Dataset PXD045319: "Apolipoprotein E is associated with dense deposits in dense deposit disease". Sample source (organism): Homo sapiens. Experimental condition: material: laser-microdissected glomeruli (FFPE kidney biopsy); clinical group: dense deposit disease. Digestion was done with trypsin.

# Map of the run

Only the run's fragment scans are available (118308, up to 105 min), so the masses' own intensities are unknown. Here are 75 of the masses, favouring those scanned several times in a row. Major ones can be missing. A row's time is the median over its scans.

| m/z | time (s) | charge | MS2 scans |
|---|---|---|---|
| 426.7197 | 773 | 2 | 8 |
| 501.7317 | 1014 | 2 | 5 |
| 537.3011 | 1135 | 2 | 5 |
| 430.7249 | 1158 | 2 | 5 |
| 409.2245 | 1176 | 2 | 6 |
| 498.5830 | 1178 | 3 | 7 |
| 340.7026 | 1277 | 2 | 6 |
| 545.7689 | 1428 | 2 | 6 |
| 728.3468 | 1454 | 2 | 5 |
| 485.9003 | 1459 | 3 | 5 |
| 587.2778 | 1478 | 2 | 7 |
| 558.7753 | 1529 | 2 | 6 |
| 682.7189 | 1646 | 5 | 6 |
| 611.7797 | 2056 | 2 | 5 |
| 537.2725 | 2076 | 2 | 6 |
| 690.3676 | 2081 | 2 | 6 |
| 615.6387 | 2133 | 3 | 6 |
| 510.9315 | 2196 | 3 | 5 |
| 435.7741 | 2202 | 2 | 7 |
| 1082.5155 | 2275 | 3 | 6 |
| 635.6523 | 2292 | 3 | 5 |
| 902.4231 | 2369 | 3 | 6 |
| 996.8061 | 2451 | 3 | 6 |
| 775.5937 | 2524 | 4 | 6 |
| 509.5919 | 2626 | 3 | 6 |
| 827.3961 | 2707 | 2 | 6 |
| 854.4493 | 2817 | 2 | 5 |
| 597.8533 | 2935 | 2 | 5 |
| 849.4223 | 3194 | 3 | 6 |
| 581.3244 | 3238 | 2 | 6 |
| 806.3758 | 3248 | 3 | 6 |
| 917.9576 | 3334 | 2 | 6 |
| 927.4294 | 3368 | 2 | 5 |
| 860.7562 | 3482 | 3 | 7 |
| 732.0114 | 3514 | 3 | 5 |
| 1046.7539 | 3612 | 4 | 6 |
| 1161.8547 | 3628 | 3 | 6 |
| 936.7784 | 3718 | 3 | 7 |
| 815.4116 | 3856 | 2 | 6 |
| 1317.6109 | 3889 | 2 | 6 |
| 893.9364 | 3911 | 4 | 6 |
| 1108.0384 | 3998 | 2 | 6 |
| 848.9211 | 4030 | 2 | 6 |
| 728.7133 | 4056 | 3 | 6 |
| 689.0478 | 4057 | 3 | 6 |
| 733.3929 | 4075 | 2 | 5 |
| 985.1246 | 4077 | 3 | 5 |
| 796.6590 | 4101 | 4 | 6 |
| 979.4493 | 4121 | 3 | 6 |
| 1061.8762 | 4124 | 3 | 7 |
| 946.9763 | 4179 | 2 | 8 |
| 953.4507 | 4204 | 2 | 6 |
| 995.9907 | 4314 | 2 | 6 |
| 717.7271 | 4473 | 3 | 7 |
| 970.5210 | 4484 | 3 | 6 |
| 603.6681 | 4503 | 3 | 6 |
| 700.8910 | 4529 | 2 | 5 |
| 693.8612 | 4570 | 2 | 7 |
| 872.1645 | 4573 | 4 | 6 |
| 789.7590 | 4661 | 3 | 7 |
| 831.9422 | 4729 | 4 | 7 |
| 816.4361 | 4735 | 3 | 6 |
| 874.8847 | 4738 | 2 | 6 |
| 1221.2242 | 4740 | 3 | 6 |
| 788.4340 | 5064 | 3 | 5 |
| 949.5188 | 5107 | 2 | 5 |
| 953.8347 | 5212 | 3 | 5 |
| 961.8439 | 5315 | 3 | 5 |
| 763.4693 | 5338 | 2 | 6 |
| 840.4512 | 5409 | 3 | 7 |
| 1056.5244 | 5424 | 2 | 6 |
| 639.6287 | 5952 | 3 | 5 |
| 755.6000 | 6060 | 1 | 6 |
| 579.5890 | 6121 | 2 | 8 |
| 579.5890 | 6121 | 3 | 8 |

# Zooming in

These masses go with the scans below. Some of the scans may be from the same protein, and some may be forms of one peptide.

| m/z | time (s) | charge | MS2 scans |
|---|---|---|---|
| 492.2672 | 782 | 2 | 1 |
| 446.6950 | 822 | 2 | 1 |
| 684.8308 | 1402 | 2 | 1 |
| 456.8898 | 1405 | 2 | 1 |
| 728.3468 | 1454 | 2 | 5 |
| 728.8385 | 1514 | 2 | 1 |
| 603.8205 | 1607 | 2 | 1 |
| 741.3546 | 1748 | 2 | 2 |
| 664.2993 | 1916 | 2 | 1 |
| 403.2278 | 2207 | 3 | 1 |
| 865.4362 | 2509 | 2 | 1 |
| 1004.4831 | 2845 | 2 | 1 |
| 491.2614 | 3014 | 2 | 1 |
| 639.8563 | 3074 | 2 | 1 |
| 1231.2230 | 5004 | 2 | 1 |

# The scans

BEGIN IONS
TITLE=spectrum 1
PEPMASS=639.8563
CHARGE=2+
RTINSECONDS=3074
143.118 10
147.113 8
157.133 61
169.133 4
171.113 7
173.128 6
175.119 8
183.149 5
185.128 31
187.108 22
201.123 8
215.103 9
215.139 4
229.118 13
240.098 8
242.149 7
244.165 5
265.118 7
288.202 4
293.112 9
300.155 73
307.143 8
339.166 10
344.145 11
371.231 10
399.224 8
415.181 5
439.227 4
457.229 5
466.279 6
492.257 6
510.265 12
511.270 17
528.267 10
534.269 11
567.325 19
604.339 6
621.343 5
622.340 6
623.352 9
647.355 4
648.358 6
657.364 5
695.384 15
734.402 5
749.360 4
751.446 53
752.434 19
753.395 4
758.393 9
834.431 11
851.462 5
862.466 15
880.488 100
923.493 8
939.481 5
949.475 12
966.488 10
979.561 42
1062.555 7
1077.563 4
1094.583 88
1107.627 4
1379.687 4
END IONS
Peptide call: ALDVEIATYRK
Confidence in the match: 99%
Assigned peaks:
  147.113 y_1
  466.279 y_3
  567.325 y_4
  751.446 y_6
  880.488 y_7
  979.561 y_8
  1094.583 y_9
  604.339 y_10++
  185.128 b_2
  300.155 b_3
  399.224 b_4
  528.267 b_5
  1077.563 y_9-NH3
  157.133 a_2
  371.231 a_4
  187.108 int. DV-CO
  201.123 int. LD-CO
  215.103 int. DV
  229.118 int. LD
  265.118 int. TY
  344.145 int. DVE
  457.229 int. LDVE
  492.257 int. ATYR

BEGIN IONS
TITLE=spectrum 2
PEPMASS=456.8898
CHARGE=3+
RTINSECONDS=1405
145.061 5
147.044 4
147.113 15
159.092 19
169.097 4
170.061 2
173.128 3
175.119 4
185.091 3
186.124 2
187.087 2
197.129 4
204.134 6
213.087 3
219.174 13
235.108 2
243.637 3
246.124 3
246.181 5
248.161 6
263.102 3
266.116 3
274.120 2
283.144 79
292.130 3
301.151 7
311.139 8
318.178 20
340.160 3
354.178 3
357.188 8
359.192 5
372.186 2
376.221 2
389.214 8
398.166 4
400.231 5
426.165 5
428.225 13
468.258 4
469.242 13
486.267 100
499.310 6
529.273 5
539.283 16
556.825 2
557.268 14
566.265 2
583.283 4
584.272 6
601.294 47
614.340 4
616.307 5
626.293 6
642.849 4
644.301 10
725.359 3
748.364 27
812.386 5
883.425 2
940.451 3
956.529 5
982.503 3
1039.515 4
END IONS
Peptide call: RAEAESWYQTK
Confidence in the match: 99%
Assigned peaks:
  147.113 y_1
  248.161 y_2
  376.221 y_3
  539.283 y_4
  725.359 y_5
  812.386 y_6
  357.188 b_3
  428.225 b_4
  557.268 b_5
  644.301 b_6
  359.192 y_3-NH3
  354.178 y_5-H2O++
  340.160 b_3-NH3
  626.293 b_6-H2O
  400.231 a_4
  529.273 a_5
  616.307 a_6
  159.092 immonium W

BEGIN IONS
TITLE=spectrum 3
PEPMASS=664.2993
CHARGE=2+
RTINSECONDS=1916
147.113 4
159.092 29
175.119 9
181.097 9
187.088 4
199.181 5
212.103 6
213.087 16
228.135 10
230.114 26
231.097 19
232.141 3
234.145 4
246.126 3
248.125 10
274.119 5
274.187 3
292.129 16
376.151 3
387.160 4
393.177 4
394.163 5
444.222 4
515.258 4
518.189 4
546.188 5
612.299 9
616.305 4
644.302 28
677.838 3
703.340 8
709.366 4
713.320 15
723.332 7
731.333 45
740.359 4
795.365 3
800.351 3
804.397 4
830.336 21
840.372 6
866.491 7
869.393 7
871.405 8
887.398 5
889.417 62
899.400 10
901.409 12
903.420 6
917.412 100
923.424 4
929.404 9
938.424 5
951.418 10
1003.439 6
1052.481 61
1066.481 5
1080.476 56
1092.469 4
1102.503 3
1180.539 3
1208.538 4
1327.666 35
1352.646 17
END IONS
Peptide call: SRAEAESWYQT
Confidence in the match: 99%
Assigned peaks:
  248.125 y_2
  444.222 b_4
  515.258 b_5
  644.302 b_6
  731.333 b_7
  917.412 b_8
  1080.476 b_9
  1208.538 b_10
  230.114 y_2-H2O
  231.097 y_2-NH3
  393.177 y_3-H2O
  394.163 y_3-NH3
  713.320 b_7-H2O
  899.400 b_8-H2O
  616.305 a_6
  703.340 a_7
  889.417 a_8
  1052.481 a_9
  1180.539 a_10
  246.126 int. SW-CO
  274.119 int. SW
  292.129 int. YQ
  159.092 immonium W

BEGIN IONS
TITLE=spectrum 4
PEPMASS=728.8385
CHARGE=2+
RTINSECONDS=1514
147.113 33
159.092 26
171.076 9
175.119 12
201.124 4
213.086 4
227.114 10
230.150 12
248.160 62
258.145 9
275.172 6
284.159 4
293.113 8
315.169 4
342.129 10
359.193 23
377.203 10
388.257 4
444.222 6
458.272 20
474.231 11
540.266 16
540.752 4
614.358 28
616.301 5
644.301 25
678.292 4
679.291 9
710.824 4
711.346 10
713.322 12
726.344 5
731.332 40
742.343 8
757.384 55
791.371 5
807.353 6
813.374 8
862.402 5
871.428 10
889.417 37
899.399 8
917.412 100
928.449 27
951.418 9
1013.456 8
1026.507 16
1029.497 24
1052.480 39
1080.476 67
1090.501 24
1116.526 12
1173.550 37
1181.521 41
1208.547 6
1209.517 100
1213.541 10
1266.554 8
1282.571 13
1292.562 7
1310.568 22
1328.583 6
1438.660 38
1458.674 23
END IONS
Compared with scan 2, the neutral mass is about 88.01 Da heavier. Shared peaks include that scan's y_1 and y_2. Moved by the same mass: scan 2's y_5 to 813.374 (y_6 here).
Peptide call: SRAEAESWYQ(deam)TK
Confidence in the match: 99%
Assigned peaks:
  147.113 y_1
  248.160 y_2
  377.203 y_3
  540.266 y_4
  726.344 y_5
  813.374 y_6
  1013.456 y_8
  1213.541 y_10
  444.222 b_4
  644.301 b_6
  731.332 b_7
  917.412 b_8
  1080.476 b_9
  1209.517 b_10
  1310.568 b_11
  230.150 y_2-H2O
  359.193 y_3-H2O
  227.114 b_2-NH3
  713.322 b_7-H2O
  899.399 b_8-H2O
  1292.562 b_11-H2O
  616.301 a_6
  889.417 a_8
  1052.480 a_9
  1181.521 a_10
  1282.571 a_11
  293.113 int. YQ(deam)
  159.092 immonium W

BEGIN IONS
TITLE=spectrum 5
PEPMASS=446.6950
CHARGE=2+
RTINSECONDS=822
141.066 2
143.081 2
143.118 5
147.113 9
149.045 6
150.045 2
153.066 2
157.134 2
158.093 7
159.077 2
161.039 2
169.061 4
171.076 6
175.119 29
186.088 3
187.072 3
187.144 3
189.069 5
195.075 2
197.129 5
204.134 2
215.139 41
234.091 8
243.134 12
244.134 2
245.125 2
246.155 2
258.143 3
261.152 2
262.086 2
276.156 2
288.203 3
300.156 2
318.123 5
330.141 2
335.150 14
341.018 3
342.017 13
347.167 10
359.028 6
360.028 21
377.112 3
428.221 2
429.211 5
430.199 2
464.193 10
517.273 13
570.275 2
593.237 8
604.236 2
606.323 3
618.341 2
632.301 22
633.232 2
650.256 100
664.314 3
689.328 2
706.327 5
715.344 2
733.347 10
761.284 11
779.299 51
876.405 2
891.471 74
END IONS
Peptide call: LEGEEC(cam)R
Confidence in the match: 99%
Assigned peaks:
  175.119 y_1
  335.150 y_2
  464.193 y_3
  593.237 y_4
  650.256 y_5
  779.299 y_6
  243.134 b_2
  300.156 b_3
  158.093 y_1-NH3
  318.123 y_2-NH3
  633.232 y_5-NH3
  761.284 y_6-H2O
  215.139 a_2
  159.077 int. EG-CO
  169.061 int. EG-H2O
  187.072 int. EG

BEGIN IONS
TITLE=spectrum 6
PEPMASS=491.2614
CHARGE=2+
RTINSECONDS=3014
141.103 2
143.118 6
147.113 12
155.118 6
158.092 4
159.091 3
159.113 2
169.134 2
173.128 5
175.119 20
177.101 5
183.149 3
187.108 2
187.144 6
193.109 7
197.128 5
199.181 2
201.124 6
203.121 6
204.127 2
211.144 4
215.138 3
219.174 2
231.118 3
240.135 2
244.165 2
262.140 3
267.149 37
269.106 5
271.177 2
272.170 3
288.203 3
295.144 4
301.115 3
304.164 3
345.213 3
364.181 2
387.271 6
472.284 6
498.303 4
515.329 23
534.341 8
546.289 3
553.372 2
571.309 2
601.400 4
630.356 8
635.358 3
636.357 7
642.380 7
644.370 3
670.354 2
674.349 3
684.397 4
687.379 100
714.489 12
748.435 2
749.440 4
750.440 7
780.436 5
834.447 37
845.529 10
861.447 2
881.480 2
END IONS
Peptide call: FFGDQVLR
Confidence in the match: 99%
Assigned peaks:
  175.119 y_1
  288.203 y_2
  387.271 y_3
  515.329 y_4
  630.356 y_5
  687.379 y_6
  834.447 y_7
  295.144 b_2
  158.092 y_1-NH3
  271.177 y_2-NH3
  498.303 y_4-NH3
  670.354 y_6-NH3
  267.149 a_2
  301.115 int. GDQ

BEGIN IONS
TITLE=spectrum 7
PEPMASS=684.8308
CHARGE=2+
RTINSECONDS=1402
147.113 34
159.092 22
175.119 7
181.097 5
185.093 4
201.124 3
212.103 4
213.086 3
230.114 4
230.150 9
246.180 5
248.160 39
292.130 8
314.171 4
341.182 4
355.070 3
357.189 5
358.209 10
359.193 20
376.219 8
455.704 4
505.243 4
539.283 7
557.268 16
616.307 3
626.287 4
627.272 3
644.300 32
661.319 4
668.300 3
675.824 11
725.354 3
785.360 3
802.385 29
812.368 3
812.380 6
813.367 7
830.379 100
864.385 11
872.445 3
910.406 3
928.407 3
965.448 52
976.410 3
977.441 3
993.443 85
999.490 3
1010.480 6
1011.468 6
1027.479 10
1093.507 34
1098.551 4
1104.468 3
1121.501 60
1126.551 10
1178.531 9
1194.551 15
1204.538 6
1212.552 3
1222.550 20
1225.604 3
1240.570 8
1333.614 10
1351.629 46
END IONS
The same neutral mass as scan 2, at another charge and at about the same time. Recurring here: scan 2's b_3, b_5, b_6, y_1, y_2, y_3 and y_4.
Peptide call: RAEAESWYQTK
Confidence in the match: 99%
Assigned peaks:
  147.113 y_1
  248.160 y_2
  376.219 y_3
  539.283 y_4
  1212.552 y_10
  357.189 b_3
  557.268 b_5
  644.300 b_6
  830.379 b_7
  993.443 b_8
  1121.501 b_9
  1222.550 b_10
  230.150 y_2-H2O
  358.209 y_3-H2O
  359.193 y_3-NH3
  1194.551 y_10-H2O
  626.287 b_6-H2O
  627.272 b_6-NH3
  812.368 b_7-H2O
  976.410 b_8-NH3
  1104.468 b_9-NH3
  1204.538 b_10-H2O
  616.307 a_6
  802.385 a_7
  965.448 a_8
  1093.507 a_9
  675.824 parent-H2O++
  212.103 int. QT-H2O
  230.114 int. QT
  292.130 int. YQ
  159.092 immonium W

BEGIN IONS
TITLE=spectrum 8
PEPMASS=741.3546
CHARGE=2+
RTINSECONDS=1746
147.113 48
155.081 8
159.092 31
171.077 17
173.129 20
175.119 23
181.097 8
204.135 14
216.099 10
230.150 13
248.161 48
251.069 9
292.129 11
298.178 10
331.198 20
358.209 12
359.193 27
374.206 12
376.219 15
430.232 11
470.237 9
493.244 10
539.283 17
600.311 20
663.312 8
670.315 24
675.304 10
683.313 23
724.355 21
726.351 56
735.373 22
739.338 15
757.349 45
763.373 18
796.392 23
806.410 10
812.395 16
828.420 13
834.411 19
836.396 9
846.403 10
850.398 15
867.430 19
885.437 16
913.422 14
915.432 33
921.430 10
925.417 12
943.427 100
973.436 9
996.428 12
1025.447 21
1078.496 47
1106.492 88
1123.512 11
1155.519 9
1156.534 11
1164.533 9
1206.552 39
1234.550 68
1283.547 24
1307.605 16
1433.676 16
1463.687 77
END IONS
Against scan 4, this peptide measures about 25.03 Da heavier. The peaks in common include scan 4's y_1 and y_2. Moved by the same mass: that scan's b_10 to 1234.550.
Peptide call: (+26)-SRAEAESWYQTK
Confidence in the match: 70%
Next best: another sequence or form 30%
Assigned peaks:
  147.113 y_1
  248.161 y_2
  376.219 y_3
  539.283 y_4
  812.395 y_6
  470.237 b_4
  670.315 b_6
  757.349 b_7
  943.427 b_8
  1106.492 b_9
  1234.550 b_10
  230.150 y_2-H2O
  358.209 y_3-H2O
  359.193 y_3-NH3
  1123.512 y_9-H2O
  739.338 b_7-H2O
  925.417 b_8-H2O
  915.432 a_8
  1078.496 a_9
  1206.552 a_10
  292.129 int. YQ
  159.092 immonium W

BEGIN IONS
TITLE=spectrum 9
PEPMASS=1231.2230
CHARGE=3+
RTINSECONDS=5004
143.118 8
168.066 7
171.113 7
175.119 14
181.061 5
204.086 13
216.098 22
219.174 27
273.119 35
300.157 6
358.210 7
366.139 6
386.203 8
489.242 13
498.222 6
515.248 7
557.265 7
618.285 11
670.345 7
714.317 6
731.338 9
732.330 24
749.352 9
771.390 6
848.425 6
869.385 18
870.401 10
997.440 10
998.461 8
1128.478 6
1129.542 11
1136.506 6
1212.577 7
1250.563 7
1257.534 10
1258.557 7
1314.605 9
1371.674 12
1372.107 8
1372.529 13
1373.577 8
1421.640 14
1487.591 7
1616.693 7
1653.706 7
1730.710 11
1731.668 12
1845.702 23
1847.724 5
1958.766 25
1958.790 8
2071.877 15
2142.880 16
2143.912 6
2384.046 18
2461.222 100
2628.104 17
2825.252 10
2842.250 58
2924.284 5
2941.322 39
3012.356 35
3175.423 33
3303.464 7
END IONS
Peptide call: SQGLEYAVTIEDLQALLDNEDDEMQHNEGQER as its M+2 isotope
Confidence in the match: 99%
Assigned peaks:
  175.119 y_1
  489.242 y_4
  618.285 y_5
  732.330 y_6
  869.385 y_7
  997.440 y_8
  1128.478 y_9
  1257.534 y_10
  1487.591 y_12
  1845.702 y_15
  1958.766 y_16
  2071.877 y_17
  2142.880 y_18
  2384.046 y_20
  2628.104 y_22
  2842.250 y_24
  1421.640 y_24++
  2941.322 y_25
  3012.356 y_26
  3175.423 y_27
  216.098 b_2
  273.119 b_3
  386.203 b_4
  515.248 b_5
  749.352 b_7
  848.425 b_8
  714.317 y_6-H2O
  2825.252 y_24-NH3
  2924.284 y_25-NH3
  498.222 b_5-NH3
  731.338 b_7-H2O
  358.210 a_4
  143.118 int. GL-CO
  171.113 int. GL
  300.157 int. GLE

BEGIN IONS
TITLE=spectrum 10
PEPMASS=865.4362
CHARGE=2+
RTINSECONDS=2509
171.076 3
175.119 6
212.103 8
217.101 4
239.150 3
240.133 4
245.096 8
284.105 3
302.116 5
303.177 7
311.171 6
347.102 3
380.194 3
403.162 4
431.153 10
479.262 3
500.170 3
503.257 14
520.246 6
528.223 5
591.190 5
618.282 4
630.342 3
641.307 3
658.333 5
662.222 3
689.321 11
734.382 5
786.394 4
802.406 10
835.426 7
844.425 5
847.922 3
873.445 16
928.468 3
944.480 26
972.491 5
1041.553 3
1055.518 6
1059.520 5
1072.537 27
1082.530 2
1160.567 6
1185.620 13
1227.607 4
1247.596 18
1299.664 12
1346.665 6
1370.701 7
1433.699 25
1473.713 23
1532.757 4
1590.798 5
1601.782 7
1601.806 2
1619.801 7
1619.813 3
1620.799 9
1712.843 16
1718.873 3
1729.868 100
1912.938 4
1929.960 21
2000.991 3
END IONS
Peptide call: KQCANLQAAIADAEQR
Confidence in the match: 99%
Assigned peaks:
  175.119 y_1
  303.177 y_2
  503.257 y_4
  618.282 y_5
  689.321 y_6
  802.406 y_7
  873.445 y_8
  944.480 y_9
  1072.537 y_10
  1185.620 y_11
  1299.664 y_12
  1370.701 y_13
  1473.713 y_14
  1601.782 y_15
  658.333 b_6
  786.394 b_7
  928.468 b_9
  1041.553 b_10
  1227.607 b_12
  1055.518 y_10-NH3
  239.150 b_2-H2O
  240.133 b_2-NH3
  528.223 b_5-NH3
  641.307 b_6-NH3
  630.342 a_6
  1729.868 parent

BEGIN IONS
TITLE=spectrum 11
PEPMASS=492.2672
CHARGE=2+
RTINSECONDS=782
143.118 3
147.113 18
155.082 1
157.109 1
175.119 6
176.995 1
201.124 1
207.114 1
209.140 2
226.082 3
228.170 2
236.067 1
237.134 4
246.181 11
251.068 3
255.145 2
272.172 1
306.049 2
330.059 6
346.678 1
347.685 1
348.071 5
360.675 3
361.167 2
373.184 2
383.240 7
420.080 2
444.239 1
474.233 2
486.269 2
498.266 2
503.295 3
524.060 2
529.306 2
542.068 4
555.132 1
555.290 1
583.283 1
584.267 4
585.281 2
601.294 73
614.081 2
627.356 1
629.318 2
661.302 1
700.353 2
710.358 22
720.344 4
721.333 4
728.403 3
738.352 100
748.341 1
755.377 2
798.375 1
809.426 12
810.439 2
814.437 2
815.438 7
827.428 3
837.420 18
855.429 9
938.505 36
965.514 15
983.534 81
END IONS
Peptide call: RSEIDHVK
Confidence in the match: 99%
Assigned peaks:
  147.113 y_1
  246.181 y_2
  383.240 y_3
  498.266 y_4
  827.428 y_7
  373.184 b_3
  486.269 b_4
  601.294 b_5
  738.352 b_6
  837.420 b_7
  228.170 y_2-H2O
  583.283 b_5-H2O
  584.267 b_5-NH3
  720.344 b_6-H2O
  721.333 b_6-NH3
  360.675 b_6-H2O++
  361.167 b_6-NH3++
  710.358 a_6
  809.426 a_7
  209.140 int. HV-CO
  237.134 int. HV

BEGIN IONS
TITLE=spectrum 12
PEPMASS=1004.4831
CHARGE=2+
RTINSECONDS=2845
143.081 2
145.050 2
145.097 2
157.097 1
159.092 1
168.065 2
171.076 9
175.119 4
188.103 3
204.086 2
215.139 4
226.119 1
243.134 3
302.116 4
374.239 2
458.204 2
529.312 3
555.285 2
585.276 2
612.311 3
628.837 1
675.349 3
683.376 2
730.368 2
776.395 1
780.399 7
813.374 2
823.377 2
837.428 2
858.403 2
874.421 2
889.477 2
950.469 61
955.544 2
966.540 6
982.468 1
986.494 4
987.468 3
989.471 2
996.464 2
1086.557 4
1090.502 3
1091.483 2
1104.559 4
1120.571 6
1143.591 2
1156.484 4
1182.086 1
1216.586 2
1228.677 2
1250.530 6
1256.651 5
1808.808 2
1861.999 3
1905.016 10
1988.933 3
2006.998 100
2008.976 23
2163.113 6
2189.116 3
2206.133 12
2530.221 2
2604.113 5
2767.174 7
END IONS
Peptide call: no peptide assigned

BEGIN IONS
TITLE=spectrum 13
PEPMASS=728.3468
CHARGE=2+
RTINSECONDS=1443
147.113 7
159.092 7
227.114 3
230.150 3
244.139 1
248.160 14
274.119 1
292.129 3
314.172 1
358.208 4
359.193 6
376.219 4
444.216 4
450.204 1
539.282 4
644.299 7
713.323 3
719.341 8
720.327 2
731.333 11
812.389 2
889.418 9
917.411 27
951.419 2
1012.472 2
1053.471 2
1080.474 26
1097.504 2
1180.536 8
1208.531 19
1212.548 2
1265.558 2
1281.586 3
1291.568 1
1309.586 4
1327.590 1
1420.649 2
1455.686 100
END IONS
Against scan 4, the neutral mass is about 0.98 Da lighter. Shared peaks include that scan's b_4, b_6, b_7, b_8, b_9, y_1 and y_2. Moved by the same mass: that scan's b_10 to 1208.531, b_11 to 1309.586, y_3 to 376.219, y_4 to 539.282, y_6 to 812.389.
Peptide call: SRAEAESWYQTK
Confidence in the match: 99%
Assigned peaks:
  147.113 y_1
  248.160 y_2
  376.219 y_3
  539.282 y_4
  812.389 y_6
  1012.472 y_8
  1212.548 y_10
  244.139 b_2
  444.216 b_4
  644.299 b_6
  731.333 b_7
  917.411 b_8
  1080.474 b_9
  1208.531 b_10
  1309.586 b_11
  230.150 y_2-H2O
  358.208 y_3-H2O
  359.193 y_3-NH3
  227.114 b_2-NH3
  713.323 b_7-H2O
  450.204 b_8-H2O++
  1291.568 b_11-H2O
  889.418 a_8
  1180.536 a_10
  1281.586 a_11
  719.341 parent-H2O++
  1455.686 parent
  274.119 int. SW
  292.129 int. YQ
  159.092 immonium W

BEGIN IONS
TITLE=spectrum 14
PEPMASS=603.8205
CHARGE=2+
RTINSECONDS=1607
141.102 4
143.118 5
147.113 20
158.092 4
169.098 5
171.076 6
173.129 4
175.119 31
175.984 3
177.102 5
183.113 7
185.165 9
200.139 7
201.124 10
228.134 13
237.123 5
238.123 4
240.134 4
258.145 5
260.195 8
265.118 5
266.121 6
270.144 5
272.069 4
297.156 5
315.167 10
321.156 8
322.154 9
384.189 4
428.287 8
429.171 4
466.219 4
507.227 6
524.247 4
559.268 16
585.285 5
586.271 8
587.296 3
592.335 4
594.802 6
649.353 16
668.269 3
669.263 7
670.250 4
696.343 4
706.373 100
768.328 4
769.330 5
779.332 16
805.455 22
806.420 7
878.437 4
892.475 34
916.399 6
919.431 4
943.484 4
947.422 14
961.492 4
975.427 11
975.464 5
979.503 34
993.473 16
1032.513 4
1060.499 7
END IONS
Peptide call: GGLSSVGGGSSTIK
Confidence in the match: 99%
Assigned peaks:
  147.113 y_1
  260.195 y_2
  592.335 y_6
  649.353 y_7
  706.373 y_8
  892.475 y_10
  979.503 y_11
  228.134 b_3
  315.167 b_4
  961.492 y_11-H2O
  297.156 b_4-H2O
  384.189 b_5-H2O
  200.139 a_3
  173.129 int. LS-CO
  183.113 int. LS-H2O
  201.124 int. LS
  240.134 int. GLS-H2O
  258.145 int. GLS

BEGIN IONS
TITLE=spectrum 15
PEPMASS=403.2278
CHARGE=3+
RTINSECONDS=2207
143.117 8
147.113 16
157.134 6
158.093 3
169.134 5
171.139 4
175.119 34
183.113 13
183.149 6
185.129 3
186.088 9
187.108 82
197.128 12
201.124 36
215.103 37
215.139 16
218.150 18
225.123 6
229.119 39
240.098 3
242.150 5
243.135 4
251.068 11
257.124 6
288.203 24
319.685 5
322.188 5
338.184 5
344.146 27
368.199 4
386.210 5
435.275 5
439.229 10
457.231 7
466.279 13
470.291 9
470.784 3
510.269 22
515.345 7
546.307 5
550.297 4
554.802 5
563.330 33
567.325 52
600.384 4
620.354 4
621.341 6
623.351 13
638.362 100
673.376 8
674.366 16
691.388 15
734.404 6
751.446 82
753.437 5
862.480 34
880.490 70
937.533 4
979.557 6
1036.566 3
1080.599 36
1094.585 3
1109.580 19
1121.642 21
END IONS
Against scan 1, the neutral mass is about 71.04 Da lighter. The peaks in common include that scan's y_1, y_3, y_4, y_6, y_7, y_8 and y_9. Shifted by that mass: scan 1's b_3 to 229.119 (b_2 here), b_5 to 457.231 (b_4 here).
Peptide call: LDVEIATYRK
Confidence in the match: 99%
Assigned peaks:
  147.113 y_1
  466.279 y_3
  567.325 y_4
  638.362 y_5
  319.685 y_5++
  751.446 y_6
  880.490 y_7
  979.557 y_8
  1094.585 y_9
  229.119 b_2
  457.231 b_4
  550.297 y_4-NH3
  620.354 y_5-H2O
  621.341 y_5-NH3
  862.480 y_7-H2O
  201.124 a_2
  157.134 int. IA-CO
  185.129 int. IA
  187.108 int. DV-CO
  215.103 int. DV
  215.139 int. EI-CO
  225.123 int. EI-H2O
  243.135 int. EI
  344.146 int. DVE

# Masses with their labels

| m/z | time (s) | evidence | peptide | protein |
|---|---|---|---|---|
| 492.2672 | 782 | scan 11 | RSEIDHVK | KRT6A (or a close relative), a contaminant |
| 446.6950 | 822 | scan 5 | LEGEEC(cam)R | KRT6A (or a close relative), a contaminant |
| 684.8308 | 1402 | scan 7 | RAEAESWYQTK | KRT6A (or a close relative), a contaminant |
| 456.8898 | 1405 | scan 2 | RAEAESWYQTK | KRT6A (or a close relative), a contaminant |
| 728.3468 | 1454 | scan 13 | SRAEAESWYQTK | KRT6A (or a close relative), a contaminant |
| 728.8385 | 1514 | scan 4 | SRAEAESWYQ(deam)TK | KRT6A (or a close relative), a contaminant |
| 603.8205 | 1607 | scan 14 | GGLSSVGGGSSTIK | KRT6A (or a close relative), a contaminant |
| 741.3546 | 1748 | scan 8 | (+26)-SRAEAESWYQTK (uncertain) | KRT6A (or a close relative), a contaminant, if the peptide is right |
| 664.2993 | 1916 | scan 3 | SRAEAESWYQT | KRT6A (or a close relative), a contaminant |
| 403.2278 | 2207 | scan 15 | LDVEIATYRK | KRT6A (or a close relative), a contaminant |
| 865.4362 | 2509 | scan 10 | KQCANLQAAIADAEQR | KRT6A (or a close relative), a contaminant |
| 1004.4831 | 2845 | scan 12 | not assigned | - |
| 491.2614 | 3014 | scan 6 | FFGDQVLR | CPA4 |
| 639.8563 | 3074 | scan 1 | ALDVEIATYRK | KRT6A (or a close relative), a contaminant |
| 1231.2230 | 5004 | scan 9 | SQGLEYAVTIEDLQALLDNEDDEMQHNEGQER as its M+2 isotope | CPA4 |

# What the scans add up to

- Scans 1, 2, 3, 4, 5, 7, 10, 11, 13, 14 and 15: 9 peptides of Keratin, type II cytoskeletal 6A (KRT6A, P02538), a common contaminant. These scans cover residues 348-359, 392-415, 457-467, 469-475 and 537-550 of its 564 residues. Each could also come from a close relative. Scan 8 may belong here too.
- Scans 6 and 9: 2 peptides of Carboxypeptidase A4 (CPA4, Q9UI42). These scans cover residues 21-28 and 82-113 of its 421 residues.